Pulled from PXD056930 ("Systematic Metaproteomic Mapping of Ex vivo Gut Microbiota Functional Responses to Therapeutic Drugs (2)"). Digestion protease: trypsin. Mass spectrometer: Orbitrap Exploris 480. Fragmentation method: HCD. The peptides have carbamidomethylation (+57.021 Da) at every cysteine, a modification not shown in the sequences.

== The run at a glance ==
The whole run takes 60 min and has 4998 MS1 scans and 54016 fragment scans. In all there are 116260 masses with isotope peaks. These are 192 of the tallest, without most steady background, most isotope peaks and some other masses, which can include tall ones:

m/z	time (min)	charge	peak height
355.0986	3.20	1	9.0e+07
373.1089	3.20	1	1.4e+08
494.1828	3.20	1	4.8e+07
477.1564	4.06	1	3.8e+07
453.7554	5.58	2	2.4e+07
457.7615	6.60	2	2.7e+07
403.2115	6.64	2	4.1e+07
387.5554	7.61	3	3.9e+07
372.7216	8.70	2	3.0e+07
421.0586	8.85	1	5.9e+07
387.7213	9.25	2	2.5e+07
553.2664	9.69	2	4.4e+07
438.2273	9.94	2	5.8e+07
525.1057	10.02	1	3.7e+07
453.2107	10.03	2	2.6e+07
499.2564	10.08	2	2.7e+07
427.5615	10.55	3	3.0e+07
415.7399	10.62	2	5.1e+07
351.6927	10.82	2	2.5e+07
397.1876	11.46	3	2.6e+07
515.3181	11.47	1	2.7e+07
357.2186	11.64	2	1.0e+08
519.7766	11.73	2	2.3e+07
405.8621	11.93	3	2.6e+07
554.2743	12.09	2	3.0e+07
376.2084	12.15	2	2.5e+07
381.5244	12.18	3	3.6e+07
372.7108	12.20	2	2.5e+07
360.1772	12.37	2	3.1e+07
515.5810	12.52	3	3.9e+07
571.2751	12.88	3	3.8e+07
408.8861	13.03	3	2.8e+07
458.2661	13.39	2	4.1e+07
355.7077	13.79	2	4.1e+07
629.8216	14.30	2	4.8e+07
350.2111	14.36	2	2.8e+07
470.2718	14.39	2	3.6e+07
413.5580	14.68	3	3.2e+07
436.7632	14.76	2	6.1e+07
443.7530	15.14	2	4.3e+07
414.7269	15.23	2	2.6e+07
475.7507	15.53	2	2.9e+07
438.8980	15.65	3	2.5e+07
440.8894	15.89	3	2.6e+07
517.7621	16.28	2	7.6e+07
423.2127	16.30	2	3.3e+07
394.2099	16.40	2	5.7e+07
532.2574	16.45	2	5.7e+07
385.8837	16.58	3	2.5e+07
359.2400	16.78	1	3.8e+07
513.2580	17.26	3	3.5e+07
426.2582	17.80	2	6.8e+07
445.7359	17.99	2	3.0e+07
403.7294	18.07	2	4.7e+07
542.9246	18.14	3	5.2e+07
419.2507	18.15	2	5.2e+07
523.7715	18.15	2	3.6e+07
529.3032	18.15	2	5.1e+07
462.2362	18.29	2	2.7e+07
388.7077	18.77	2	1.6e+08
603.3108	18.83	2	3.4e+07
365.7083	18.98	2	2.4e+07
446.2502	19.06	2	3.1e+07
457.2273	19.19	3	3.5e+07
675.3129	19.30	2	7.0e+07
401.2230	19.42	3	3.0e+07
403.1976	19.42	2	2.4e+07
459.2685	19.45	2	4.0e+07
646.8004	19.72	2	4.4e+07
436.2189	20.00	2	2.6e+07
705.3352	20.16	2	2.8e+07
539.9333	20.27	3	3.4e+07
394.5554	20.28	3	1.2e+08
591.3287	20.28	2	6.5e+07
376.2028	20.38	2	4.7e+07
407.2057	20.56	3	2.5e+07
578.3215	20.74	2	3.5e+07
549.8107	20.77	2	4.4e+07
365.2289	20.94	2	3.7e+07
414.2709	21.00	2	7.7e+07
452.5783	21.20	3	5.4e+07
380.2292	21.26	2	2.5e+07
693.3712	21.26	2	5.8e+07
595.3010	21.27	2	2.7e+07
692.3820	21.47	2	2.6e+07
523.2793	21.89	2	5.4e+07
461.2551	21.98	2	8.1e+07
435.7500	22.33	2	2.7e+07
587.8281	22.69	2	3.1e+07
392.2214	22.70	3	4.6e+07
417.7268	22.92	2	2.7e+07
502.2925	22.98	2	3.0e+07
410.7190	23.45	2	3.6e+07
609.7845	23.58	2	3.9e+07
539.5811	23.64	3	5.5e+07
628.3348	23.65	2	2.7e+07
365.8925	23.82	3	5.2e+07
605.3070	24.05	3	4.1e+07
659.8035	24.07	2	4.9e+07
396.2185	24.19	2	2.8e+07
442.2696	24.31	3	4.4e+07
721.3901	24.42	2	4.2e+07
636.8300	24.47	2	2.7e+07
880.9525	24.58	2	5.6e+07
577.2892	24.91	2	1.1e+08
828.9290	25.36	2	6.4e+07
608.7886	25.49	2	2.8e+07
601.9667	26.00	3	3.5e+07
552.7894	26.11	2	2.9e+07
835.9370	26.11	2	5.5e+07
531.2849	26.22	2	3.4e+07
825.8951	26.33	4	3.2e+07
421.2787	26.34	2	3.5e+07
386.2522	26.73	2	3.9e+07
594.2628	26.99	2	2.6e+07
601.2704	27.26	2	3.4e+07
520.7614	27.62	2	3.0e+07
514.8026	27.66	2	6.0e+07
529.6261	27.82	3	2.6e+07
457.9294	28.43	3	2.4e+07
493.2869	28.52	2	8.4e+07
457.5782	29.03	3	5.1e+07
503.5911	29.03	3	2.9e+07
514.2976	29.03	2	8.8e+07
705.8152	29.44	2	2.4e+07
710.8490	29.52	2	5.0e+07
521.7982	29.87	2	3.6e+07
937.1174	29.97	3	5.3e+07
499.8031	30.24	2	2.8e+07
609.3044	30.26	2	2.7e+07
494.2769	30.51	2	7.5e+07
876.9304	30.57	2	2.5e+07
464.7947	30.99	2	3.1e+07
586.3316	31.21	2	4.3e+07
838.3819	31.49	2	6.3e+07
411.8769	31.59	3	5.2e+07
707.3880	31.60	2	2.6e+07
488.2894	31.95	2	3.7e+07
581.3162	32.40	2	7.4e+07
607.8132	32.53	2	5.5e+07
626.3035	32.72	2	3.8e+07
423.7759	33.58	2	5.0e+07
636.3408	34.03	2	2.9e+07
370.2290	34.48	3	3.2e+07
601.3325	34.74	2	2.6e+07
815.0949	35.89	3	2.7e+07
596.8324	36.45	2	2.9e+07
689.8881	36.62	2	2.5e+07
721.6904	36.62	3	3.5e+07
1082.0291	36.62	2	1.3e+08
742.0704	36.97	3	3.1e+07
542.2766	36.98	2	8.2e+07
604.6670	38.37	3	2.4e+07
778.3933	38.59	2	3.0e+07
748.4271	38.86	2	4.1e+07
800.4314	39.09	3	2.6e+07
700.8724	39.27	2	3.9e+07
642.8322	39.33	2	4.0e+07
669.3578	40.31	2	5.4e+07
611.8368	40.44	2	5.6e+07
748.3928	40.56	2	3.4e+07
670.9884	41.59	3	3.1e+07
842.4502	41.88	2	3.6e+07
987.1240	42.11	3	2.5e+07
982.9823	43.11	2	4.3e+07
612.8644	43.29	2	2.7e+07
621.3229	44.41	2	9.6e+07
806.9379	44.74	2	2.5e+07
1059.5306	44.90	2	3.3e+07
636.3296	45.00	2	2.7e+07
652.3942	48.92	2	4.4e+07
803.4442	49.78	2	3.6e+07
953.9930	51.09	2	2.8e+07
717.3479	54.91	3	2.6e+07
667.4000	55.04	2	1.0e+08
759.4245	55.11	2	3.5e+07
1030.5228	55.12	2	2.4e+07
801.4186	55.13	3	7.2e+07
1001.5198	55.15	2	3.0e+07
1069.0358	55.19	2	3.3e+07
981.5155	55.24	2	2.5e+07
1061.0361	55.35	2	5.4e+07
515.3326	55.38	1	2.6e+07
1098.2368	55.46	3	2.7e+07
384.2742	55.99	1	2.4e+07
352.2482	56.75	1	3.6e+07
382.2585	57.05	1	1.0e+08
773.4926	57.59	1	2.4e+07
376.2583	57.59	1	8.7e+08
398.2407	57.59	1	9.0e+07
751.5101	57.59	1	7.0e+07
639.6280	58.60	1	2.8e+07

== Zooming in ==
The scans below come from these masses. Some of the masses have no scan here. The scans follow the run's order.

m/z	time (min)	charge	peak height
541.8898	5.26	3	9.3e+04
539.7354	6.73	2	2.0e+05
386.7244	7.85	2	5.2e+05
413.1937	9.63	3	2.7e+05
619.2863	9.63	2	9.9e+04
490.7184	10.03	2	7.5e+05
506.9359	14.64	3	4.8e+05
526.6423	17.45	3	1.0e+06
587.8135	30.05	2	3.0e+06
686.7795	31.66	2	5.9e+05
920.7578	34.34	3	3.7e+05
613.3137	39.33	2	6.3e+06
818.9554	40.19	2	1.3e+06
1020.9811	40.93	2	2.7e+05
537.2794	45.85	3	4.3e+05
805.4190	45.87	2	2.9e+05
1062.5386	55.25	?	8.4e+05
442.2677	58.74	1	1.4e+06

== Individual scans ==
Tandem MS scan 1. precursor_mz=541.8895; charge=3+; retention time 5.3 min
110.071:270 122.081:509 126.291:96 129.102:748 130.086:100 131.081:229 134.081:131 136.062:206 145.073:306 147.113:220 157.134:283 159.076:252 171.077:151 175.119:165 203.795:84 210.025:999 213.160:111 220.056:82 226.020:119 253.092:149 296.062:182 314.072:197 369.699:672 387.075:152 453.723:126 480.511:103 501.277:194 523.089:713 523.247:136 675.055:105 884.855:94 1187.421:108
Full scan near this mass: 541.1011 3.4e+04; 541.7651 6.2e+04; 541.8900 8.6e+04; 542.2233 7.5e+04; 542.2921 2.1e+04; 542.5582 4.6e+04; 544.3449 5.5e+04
Candidate: no reliable match

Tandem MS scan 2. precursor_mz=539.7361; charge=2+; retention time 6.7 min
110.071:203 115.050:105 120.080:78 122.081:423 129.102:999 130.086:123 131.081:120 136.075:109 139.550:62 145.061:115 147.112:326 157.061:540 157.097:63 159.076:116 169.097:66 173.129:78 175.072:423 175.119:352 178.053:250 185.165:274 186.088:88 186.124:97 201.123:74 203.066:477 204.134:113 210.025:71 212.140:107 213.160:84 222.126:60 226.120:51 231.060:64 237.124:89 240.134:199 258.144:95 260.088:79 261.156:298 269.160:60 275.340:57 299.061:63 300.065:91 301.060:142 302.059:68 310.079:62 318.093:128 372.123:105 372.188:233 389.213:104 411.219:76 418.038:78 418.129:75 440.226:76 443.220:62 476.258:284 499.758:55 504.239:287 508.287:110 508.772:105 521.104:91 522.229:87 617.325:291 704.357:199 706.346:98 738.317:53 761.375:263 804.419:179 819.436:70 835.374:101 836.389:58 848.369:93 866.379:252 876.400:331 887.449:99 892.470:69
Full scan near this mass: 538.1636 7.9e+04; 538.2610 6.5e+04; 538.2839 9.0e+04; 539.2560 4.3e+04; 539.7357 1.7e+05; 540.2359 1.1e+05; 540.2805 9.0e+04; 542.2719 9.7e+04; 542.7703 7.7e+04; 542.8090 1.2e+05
Candidate: SDDGSLDQGGK
Conf.: confident, 99%
Other possibilities: none close
Matched peaks: 129.102 [y1-H2O], 130.086 [y1-NH3], 147.112 [y1], 175.072 [a2], 186.124 [y2-H2O], 203.066 [b2], 204.134 [y2], 240.134 [internal GSL-H2O], 258.144 [internal GSL], 260.088 [internal DGS], 261.156 [y3], 318.093 [b3], 372.188 [y4-NH3], 389.213 [y4], 504.239 [y5], 617.325 [y6], 704.357 [y7], 761.375 [y8], 876.400 [y9]

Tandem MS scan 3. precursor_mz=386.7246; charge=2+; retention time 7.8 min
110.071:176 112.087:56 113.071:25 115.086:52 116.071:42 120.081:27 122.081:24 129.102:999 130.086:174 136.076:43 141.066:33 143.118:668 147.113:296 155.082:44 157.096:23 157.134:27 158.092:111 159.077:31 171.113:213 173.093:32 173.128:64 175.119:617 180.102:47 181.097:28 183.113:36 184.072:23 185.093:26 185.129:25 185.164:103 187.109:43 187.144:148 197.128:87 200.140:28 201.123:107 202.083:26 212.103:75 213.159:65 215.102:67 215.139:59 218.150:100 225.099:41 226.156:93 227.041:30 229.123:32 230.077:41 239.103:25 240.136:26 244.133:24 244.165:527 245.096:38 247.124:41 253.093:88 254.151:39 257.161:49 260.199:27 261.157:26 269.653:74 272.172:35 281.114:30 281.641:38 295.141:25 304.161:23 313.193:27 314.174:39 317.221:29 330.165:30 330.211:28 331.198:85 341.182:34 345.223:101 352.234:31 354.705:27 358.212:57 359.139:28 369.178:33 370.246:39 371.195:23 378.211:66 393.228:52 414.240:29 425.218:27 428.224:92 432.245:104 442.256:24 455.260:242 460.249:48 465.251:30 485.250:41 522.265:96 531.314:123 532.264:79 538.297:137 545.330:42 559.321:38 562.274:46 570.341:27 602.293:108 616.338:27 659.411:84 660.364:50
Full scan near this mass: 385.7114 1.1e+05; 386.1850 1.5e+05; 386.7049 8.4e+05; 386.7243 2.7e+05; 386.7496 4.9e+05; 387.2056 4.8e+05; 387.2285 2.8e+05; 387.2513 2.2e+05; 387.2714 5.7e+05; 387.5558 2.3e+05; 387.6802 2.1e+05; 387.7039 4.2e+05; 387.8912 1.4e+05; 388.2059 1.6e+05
Candidate: RGVDGLR
Conf.: likely, 75%
Other possibilities: none close
Matched peaks: 112.087 [immonium R-NH3], 158.092 [y1-NH3], 175.119 [y1], 313.193 [b3], 345.223 [y3], 378.211 [prec-NH3++], 428.224 [b4], 460.249 [y4], 485.250 [b5], 559.321 [y5], 616.338 [y6]

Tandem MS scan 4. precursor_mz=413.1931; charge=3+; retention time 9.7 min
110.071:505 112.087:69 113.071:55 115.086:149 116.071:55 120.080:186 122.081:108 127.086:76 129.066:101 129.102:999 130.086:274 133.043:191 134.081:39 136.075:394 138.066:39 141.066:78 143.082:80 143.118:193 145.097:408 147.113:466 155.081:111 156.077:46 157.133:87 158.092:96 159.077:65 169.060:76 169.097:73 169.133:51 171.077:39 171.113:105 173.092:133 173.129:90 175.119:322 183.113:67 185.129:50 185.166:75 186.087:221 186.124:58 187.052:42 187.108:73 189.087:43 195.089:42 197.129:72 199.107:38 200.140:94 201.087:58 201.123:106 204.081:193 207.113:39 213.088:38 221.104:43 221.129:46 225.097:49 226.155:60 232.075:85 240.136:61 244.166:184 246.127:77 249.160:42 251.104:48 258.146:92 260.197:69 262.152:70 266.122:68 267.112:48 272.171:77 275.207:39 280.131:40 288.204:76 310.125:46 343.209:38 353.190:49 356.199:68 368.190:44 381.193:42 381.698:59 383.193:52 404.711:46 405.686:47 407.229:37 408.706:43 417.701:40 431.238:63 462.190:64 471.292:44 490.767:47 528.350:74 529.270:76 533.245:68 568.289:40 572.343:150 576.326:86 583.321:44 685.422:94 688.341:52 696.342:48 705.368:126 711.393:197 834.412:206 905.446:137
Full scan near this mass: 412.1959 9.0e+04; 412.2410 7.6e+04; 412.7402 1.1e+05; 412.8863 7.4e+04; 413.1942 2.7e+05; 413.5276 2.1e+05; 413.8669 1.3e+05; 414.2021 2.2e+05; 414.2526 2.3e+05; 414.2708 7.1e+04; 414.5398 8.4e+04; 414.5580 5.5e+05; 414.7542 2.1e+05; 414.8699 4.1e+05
Candidate: TACAEECIRK
Conf.: confident, 98%
Other possibilities: none close
Matched peaks: 112.087 [immonium R-NH3], 129.102 [y1-H2O], 130.086 [y1-NH3], 133.043 [immonium C(cam)], 145.097 [a2], 147.113 [y1], 155.081 [b2-H2O], 173.092 [b2], 200.140 [y3-NH3++], 353.190 [y5++], 408.706 [y6-H2O++], 533.245 [y8++], 576.326 [y4], 688.341 [y5-NH3], 705.368 [y5], 834.412 [y6], 905.446 [y7]

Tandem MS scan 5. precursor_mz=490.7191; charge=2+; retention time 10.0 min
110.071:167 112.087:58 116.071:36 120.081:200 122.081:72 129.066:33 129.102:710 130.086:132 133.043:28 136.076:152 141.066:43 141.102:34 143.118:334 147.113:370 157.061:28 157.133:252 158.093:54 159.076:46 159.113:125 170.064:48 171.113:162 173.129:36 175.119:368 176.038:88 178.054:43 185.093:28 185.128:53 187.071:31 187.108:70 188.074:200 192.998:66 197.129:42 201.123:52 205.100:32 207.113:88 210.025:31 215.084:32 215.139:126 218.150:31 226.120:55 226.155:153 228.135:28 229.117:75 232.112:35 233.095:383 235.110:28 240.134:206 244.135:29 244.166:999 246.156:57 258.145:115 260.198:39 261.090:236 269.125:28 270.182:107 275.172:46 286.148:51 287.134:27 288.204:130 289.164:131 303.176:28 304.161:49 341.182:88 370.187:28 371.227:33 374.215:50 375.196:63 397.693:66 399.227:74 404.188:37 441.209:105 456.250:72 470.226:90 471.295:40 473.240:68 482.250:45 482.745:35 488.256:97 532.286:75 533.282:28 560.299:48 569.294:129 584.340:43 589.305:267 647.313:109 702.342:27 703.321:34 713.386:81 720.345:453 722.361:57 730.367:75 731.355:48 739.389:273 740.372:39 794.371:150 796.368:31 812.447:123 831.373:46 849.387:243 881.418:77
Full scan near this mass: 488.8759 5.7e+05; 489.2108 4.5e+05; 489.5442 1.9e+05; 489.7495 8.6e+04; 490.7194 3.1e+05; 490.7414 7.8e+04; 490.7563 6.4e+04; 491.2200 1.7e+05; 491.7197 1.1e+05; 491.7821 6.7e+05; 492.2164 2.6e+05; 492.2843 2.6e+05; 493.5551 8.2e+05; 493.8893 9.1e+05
Candidate: MEMTNAQR
Conf.: confident, 99%
Other possibilities: none close
Matched peaks: 112.087 [immonium R-NH3], 158.093 [y1-NH3], 175.119 [y1], 233.095 [a2], 261.090 [b2], 269.125 [internal TNA-H2O], 286.148 [y2-NH3], 287.134 [internal TNA], 303.176 [y2], 374.215 [y3], 488.256 [y4], 589.305 [y5], 703.321 [y6-NH3], 720.345 [y6], 831.373 [y7-H2O], 849.387 [y7]

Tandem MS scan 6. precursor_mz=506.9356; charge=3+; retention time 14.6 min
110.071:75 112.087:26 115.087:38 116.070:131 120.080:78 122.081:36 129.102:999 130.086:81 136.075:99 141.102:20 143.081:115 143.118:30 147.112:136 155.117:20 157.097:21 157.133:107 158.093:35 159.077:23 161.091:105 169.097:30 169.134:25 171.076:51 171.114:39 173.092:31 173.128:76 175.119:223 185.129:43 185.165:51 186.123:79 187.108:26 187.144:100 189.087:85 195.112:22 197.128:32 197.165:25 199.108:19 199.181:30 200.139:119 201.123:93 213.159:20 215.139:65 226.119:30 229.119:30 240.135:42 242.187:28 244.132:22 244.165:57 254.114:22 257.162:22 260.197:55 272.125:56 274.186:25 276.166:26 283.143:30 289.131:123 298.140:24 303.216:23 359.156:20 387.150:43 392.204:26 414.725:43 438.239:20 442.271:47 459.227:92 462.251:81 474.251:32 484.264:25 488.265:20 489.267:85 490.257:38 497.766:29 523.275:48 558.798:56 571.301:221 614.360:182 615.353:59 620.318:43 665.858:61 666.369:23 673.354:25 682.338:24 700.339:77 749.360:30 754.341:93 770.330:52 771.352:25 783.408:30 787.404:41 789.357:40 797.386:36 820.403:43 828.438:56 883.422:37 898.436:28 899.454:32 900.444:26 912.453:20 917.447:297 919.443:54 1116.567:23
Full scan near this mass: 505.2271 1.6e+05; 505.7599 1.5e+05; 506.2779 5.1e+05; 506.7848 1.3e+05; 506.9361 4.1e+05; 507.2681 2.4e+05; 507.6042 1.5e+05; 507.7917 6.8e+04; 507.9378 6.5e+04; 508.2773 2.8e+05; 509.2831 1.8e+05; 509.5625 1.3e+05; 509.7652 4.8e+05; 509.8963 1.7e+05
Candidate: unknown

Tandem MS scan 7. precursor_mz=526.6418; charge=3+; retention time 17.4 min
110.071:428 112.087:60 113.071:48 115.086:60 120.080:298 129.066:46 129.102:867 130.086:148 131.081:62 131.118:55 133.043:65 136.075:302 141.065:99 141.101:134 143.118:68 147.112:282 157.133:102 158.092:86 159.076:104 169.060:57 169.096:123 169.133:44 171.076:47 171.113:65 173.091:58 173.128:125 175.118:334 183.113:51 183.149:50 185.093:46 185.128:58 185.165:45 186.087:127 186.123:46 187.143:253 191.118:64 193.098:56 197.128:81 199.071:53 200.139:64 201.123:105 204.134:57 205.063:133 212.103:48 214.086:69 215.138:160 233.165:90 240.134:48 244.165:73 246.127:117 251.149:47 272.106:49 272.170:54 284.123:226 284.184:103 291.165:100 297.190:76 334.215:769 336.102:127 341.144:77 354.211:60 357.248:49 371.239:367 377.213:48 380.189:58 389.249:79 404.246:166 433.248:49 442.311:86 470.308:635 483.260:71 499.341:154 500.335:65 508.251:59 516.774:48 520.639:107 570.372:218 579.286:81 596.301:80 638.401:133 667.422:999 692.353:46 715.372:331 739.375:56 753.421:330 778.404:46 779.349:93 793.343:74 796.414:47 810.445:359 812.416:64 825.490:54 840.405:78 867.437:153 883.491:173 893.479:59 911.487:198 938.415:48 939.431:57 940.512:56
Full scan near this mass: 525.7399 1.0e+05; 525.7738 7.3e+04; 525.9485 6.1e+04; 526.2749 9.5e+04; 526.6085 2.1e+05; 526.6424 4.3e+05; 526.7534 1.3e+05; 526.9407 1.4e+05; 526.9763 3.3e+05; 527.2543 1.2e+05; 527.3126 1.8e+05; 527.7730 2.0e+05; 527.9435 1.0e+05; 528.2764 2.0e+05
Candidate: RLTVPADGTPAKPVR
Conf.: confident, 99%
Other possibilities: none close
Matched peaks: 112.087 [immonium R-NH3], 158.092 [y1-NH3], 175.118 [y1], 186.123 [b3++], 284.123 [internal PAD], 284.184 [b5++], 297.190 [internal PAK], 334.215 [y6++], 341.144 [internal PADG], 354.211 [b3-NH3], 371.239 [b3], 377.213 [b7++], 404.246 [y8-H2O++], 442.311 [a4], 470.308 [b4], 499.341 [y4], 520.639 [prec-H2O+++], 570.372 [y5], 638.401 [b6], 667.422 [y6], 753.421 [b7], 810.445 [b8], 825.490 [y8], 883.491 [a9], 893.479 [b9-H2O], 911.487 [b9], 940.512 [y9]

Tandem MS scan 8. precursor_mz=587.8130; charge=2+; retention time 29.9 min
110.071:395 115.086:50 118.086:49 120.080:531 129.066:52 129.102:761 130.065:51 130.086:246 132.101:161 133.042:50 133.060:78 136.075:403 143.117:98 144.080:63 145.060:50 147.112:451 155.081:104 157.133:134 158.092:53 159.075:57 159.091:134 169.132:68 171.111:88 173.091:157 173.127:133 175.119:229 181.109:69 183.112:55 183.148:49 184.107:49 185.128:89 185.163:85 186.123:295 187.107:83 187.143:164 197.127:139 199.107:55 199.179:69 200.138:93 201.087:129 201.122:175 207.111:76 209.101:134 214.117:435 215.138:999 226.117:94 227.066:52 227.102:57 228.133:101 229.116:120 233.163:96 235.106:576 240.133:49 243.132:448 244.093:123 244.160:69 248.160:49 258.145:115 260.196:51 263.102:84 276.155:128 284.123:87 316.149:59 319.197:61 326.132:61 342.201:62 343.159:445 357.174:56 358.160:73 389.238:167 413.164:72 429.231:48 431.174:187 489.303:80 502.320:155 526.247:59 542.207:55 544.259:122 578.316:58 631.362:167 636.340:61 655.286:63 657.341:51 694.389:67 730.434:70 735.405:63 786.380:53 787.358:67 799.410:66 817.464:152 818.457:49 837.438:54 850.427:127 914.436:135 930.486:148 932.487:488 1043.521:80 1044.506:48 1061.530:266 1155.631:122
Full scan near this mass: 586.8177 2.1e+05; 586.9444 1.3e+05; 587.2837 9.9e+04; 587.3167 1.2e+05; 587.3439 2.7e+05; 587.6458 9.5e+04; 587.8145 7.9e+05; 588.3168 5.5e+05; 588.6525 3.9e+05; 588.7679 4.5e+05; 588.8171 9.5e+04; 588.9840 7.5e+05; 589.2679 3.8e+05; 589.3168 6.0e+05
Candidate: IEDSVELLEK
Conf.: confident, 99%
Other possibilities: none close
Matched peaks: 129.102 [y1-H2O], 130.086 [y1-NH3], 147.112 [y1], 215.138 [a2], 243.132 [b2], 258.145 [y2-H2O], 276.155 [y2], 316.149 [internal SVE], 342.201 [internal VEL], 358.160 [b3], 389.238 [y3], 429.231 [internal SVEL], 431.174 [internal EDSV], 502.320 [y4], 526.247 [b5-H2O], 544.259 [b5], 631.362 [y5], 655.286 [b6-H2O], 730.434 [y6], 786.380 [b7], 817.464 [y7], 932.487 [y8], 1043.521 [y9-H2O], 1044.506 [y9-NH3], 1061.530 [y9]

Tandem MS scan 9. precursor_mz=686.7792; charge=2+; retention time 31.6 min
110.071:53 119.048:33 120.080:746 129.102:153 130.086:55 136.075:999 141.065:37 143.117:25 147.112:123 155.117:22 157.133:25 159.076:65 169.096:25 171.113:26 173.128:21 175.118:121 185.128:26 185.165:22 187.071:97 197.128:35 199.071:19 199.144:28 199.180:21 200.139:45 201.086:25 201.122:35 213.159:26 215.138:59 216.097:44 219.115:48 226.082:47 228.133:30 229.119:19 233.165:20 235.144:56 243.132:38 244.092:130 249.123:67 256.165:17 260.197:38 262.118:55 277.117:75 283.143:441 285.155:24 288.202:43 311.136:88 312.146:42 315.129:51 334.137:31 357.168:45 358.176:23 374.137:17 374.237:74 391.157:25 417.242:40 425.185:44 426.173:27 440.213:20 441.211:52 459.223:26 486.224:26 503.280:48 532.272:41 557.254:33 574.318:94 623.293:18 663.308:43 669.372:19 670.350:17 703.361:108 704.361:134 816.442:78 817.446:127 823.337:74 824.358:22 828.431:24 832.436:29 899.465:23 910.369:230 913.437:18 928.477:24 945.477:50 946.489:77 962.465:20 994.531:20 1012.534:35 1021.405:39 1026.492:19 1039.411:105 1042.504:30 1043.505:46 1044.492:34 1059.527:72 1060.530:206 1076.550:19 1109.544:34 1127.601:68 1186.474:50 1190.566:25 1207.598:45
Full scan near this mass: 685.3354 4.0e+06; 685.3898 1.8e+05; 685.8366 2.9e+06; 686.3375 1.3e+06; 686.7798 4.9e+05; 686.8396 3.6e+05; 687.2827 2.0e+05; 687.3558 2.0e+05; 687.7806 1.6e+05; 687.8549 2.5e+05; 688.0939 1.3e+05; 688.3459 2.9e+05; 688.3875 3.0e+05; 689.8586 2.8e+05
Candidate: GEFESCMDELR
Conf.: confident, 99%
Other possibilities: none close
Matched peaks: 120.080 [immonium F], 159.076 [a2], 175.118 [y1], 187.071 [b2], 288.202 [y2], 334.137 [b3], 417.242 [y3], 532.272 [y4], 663.308 [y5], 823.337 [y6], 910.369 [y7], 1021.405 [y8-H2O], 1039.411 [y8], 1186.474 [y9]
Probable second peptide in the scan: YFNELEAENIK, charge 2, m/z 685.34; its peaks: 147.112 [y1], 260.197 [y2], 311.136 [b2], 374.237 [y3], 503.280 [y4], 574.318 [y5], 703.361 [y6], 816.442 [y7], 945.477 [y8], 1059.527 [y9]

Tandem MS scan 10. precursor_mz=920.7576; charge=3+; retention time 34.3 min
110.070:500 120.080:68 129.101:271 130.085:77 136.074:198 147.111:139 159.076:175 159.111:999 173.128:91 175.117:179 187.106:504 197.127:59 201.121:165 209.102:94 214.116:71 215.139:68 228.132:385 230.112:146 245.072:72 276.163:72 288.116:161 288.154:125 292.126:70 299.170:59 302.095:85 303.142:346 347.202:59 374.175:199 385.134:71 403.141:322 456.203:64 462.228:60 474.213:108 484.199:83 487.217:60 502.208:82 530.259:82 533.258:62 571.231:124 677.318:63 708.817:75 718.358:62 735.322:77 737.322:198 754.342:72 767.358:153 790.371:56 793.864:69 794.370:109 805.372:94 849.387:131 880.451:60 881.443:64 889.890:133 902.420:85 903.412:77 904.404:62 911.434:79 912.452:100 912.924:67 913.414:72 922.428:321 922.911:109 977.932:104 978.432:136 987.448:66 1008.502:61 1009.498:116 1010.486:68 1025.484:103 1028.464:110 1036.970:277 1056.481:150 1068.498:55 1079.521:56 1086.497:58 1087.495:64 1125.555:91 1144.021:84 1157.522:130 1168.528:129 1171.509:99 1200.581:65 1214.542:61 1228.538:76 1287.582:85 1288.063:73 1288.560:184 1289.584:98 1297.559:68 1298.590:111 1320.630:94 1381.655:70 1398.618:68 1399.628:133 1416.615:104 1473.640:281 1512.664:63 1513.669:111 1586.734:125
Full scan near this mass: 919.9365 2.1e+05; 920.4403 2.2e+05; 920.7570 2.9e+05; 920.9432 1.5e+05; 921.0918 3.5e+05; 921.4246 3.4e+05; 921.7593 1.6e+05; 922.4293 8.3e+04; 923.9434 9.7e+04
Candidate: SVTGEDVTQEQLGGAMTHNSTSGVAHF
Conf.: confident, 99%
Other possibilities: none close
Matched peaks: 110.070 [immonium H], 120.080 [immonium F], 159.076 [internal TG], 159.111 [a2], 173.128 [internal VT-CO], 187.106 [b2], 201.121 [internal VT], 209.102 [internal AH], 228.132 [internal LGG], 230.112 [internal TQ], 245.072 [internal ED], 288.116 [internal TGE], 288.154 [b3], 299.170 [internal QLG], 302.095 [internal GED], 303.142 [y2], 374.175 [y3], 403.141 [internal TGED], 456.203 [b5-H2O], 474.213 [b5], 530.259 [y5], 571.231 [b6-H2O], 708.817 [y14++], 718.358 [y7], 737.322 [y15++], 793.864 [y16++], 794.370 [y16++ isotope], 805.372 [y8], 849.387 [y17-NH3++], 913.414 [y18-H2O++], 922.428 [y18++], 977.932 [y19-NH3++], 978.432 [b19++], 1028.464 [b10-H2O], 1036.970 [y20++], 1056.481 [y10], 1086.497 [y21++], 1144.021 [y22++], 1157.522 [y11], 1228.538 [y24-NH3++], 1287.582 [b12], 1288.560 [y12], 1289.584 [b26-NH3++], 1398.618 [y14-H2O], 1416.615 [y14], 1473.640 [y15], 1586.734 [y16]

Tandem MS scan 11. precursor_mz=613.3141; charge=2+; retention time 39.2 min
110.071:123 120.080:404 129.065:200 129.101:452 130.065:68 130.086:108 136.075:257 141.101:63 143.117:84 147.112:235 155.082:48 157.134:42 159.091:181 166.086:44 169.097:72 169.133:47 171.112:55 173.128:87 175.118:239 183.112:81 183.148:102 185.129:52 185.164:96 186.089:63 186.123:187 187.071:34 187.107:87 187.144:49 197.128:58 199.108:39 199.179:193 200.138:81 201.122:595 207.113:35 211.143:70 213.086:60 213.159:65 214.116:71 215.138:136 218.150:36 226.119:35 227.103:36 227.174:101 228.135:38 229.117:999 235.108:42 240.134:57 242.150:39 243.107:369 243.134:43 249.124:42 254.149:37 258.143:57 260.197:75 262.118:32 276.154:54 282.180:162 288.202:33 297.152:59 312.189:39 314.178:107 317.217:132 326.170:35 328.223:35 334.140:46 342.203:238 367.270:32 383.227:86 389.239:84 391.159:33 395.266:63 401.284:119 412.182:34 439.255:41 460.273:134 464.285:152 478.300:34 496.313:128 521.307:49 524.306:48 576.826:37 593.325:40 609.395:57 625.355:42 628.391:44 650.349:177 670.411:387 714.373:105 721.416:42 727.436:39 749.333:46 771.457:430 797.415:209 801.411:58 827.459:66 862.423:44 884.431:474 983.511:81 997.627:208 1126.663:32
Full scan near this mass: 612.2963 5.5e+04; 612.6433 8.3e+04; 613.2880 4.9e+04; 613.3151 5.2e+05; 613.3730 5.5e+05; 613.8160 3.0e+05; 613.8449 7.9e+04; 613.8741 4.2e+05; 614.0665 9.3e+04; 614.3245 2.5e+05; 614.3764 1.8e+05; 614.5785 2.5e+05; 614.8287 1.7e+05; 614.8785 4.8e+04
Candidate: GANVSFGEFGLK
Conf.: confident, 99%
Other possibilities: none close
Matched peaks: 120.080 [immonium F], 129.065 [b2], 129.101 [y1-H2O], 130.086 [y1-NH3], 147.112 [y1], 243.107 [b3], 260.197 [y2], 317.217 [y3], 412.182 [b5-NH3], 464.285 [y4], 593.325 [y5], 650.349 [y6], 797.415 [y7], 983.511 [y9]

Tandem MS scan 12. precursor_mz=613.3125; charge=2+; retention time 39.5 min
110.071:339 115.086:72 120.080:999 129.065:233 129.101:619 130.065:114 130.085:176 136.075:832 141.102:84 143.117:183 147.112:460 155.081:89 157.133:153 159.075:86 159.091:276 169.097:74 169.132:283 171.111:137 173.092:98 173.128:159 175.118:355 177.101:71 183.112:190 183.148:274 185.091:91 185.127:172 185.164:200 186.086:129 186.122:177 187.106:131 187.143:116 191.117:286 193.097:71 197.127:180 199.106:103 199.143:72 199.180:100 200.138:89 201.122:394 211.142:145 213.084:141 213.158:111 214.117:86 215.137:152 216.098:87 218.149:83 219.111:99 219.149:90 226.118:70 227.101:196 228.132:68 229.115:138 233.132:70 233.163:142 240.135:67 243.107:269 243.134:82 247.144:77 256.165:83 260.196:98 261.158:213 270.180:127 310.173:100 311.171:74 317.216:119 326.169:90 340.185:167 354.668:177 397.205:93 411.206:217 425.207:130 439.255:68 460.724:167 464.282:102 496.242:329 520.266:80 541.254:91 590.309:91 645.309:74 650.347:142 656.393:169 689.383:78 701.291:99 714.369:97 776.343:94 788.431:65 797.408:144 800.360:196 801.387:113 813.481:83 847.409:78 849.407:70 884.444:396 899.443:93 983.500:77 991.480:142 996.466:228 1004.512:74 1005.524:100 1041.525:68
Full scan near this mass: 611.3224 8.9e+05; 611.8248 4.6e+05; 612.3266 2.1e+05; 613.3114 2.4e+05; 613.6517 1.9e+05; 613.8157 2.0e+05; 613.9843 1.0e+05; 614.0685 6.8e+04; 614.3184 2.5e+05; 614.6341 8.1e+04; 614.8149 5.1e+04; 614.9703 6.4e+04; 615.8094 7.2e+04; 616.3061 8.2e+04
The same precursor as scan 11 and at about the same time. The peaks in common include that scan's b3, y1, y2, y3, y4, y6, y7 and y9.
Candidate: GANVSFGEFGLK
Conf.: confident, 98%
Other possibilities: none close
Matched peaks: 120.080 [immonium F], 129.065 [b2], 129.101 [y1-H2O], 130.085 [y1-NH3], 147.112 [y1], 243.107 [b3], 260.196 [y2], 317.216 [y3], 464.282 [y4], 650.347 [y6], 797.408 [y7], 884.444 [y8], 983.500 [y9]

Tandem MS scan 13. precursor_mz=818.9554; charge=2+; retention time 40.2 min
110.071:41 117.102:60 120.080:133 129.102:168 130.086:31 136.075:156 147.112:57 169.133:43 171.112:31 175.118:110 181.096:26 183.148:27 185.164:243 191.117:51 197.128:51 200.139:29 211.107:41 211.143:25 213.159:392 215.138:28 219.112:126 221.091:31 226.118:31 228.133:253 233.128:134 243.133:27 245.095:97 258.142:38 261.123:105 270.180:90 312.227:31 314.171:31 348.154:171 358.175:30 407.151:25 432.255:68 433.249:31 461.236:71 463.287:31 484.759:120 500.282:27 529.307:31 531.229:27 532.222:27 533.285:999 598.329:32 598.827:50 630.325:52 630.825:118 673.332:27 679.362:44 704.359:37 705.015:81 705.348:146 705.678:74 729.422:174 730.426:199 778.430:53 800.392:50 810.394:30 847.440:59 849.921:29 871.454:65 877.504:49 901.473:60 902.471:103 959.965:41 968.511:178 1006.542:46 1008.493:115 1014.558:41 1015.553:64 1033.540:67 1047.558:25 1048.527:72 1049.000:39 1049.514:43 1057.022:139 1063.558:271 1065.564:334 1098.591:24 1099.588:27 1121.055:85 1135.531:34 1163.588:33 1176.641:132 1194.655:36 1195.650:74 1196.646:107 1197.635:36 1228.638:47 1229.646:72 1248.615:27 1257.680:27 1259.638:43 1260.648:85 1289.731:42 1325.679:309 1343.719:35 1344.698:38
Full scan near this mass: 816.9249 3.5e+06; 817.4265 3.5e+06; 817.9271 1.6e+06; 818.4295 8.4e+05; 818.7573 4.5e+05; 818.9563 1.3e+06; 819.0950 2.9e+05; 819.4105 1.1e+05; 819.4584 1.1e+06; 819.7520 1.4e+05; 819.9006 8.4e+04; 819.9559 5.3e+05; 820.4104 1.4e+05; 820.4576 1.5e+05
Candidate: IVVPYPPGGPLDVSAR
Conf.: confident, 99%
Other possibilities: none close
Matched peaks: 136.075 [immonium Y], 175.118 [y1], 185.164 [a2], 213.159 [b2], 258.142 [internal VSA], 312.227 [b3], 358.175 [internal PYP], 432.255 [y4], 484.759 [y10++], 533.285 [y11++], 704.359 [y14-NH3++], 871.454 [y9], 968.511 [y10], 1047.558 [y11-H2O], 1065.564 [y11], 1228.638 [y12], 1325.679 [y13]

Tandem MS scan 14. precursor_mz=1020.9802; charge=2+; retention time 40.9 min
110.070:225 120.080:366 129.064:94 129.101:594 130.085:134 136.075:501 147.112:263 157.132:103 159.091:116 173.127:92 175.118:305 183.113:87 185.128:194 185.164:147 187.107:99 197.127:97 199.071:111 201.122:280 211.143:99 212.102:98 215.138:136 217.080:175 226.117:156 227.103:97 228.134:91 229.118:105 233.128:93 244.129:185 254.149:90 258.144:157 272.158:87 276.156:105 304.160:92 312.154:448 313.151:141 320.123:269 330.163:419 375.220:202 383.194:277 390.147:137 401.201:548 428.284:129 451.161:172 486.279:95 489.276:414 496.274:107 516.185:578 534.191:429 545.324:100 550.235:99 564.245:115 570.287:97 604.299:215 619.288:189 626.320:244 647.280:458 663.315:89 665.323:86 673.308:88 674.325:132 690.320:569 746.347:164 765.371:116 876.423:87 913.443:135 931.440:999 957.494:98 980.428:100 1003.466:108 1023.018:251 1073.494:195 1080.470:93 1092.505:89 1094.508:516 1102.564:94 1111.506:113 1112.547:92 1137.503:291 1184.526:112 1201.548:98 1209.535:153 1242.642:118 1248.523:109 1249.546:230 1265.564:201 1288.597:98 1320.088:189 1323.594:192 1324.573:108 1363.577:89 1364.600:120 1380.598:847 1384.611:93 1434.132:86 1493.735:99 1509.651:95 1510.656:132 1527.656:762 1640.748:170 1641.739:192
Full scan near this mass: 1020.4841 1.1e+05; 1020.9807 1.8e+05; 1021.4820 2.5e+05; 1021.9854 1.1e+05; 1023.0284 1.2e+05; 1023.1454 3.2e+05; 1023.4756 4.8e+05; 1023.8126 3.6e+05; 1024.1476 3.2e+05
Candidate: none found

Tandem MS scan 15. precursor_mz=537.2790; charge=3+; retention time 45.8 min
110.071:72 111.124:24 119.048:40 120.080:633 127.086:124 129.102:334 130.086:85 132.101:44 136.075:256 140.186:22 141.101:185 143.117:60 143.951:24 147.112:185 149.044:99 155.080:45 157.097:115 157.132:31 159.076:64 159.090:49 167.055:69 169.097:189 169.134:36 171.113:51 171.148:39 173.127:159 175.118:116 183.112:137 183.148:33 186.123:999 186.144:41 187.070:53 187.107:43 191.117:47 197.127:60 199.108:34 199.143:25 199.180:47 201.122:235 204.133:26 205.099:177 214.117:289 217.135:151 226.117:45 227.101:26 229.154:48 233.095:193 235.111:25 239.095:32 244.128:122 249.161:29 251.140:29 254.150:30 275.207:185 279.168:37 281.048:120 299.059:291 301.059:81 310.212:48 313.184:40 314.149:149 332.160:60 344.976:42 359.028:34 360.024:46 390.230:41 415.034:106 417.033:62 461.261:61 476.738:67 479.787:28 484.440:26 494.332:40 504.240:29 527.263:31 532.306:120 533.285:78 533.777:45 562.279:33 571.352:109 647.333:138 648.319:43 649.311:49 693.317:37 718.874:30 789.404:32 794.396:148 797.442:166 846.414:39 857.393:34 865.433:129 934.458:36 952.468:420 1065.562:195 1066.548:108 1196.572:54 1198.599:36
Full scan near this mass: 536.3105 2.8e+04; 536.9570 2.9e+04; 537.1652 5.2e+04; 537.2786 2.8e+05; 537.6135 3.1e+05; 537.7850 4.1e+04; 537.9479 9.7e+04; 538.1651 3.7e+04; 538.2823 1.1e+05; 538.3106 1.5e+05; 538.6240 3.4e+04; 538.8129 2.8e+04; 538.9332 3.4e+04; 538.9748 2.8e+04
Candidate: NVVTMLSAFDAADKK
Conf.: confident, 99%
Other possibilities: none close
Matched peaks: 120.080 [immonium F], 129.102 [y1-H2O], 130.086 [y1-NH3], 147.112 [y1], 186.123 [a2], 187.107 [y3-NH3++], 214.117 [b2], 275.207 [y2], 313.184 [b3], 314.149 [internal VTM-H2O], 332.160 [internal VTM], 390.230 [y3], 461.261 [y4], 476.738 [y9++], 527.263 [b5-H2O], 532.306 [y5], 533.285 [y10++], 647.333 [y6], 649.311 [y12++], 794.396 [y7], 865.433 [y8], 934.458 [y9-H2O], 952.468 [y9], 1065.562 [y10], 1196.572 [y11]

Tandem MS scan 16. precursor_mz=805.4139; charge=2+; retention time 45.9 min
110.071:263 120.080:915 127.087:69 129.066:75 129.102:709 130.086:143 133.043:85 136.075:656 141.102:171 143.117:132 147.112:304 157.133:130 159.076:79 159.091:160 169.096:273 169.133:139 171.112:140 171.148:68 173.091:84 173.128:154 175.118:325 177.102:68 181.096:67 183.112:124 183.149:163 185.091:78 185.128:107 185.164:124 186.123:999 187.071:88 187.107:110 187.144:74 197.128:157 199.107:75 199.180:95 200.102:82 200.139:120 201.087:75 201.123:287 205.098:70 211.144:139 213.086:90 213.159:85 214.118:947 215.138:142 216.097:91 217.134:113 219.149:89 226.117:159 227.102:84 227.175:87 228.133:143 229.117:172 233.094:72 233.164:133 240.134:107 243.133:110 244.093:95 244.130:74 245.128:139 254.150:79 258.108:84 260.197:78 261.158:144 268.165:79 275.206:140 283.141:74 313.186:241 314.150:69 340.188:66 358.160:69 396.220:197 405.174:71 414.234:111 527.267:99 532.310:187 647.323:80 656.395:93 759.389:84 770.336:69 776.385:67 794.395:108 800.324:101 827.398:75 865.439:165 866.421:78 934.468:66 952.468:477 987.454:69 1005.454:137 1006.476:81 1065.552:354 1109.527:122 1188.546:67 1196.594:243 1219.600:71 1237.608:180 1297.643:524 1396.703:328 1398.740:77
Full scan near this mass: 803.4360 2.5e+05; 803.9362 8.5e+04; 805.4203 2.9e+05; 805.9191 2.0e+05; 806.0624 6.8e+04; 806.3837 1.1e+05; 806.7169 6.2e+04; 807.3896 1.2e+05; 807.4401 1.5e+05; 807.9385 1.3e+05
Same neutral mass as scan 15, at another charge and at about the same time. The peaks in common include that scan's y1, y2, y5, y7, y8, y9, y10 and y11.
Candidate: NVVTMLSAFDAADKK
Conf.: confident, 99%
Other possibilities: none close
Matched peaks: 120.080 [immonium F], 129.102 [y1-H2O], 130.086 [y1-NH3], 147.112 [y1], 186.123 [a2], 214.118 [b2], 258.108 [internal DAA], 275.206 [y2], 313.186 [b3], 396.220 [b4-H2O], 405.174 [internal AFDA], 414.234 [b4], 527.267 [b5-H2O], 532.310 [y5], 776.385 [y7-H2O], 794.395 [y7], 865.439 [y8], 934.468 [y9-H2O], 952.468 [y9], 1065.552 [y10], 1196.594 [y11], 1297.643 [y12], 1396.703 [y13]

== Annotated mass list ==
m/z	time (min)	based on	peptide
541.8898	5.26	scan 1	unknown
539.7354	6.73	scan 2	SDDGSLDQGGK
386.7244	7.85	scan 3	RGVDGLR (uncertain)
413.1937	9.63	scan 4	TACAEECIRK
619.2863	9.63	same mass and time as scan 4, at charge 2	TACAEECIRK
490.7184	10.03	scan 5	MEMTNAQR
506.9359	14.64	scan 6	unknown
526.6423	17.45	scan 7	RLTVPADGTPAKPVR
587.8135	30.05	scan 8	IEDSVELLEK
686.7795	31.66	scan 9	GEFESCMDELR
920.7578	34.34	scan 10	SVTGEDVTQEQLGGAMTHNSTSGVAHF
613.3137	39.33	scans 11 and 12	GANVSFGEFGLK
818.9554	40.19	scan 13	IVVPYPPGGPLDVSAR
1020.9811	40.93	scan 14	unknown
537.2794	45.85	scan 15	NVVTMLSAFDAADKK
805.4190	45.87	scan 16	NVVTMLSAFDAADKK
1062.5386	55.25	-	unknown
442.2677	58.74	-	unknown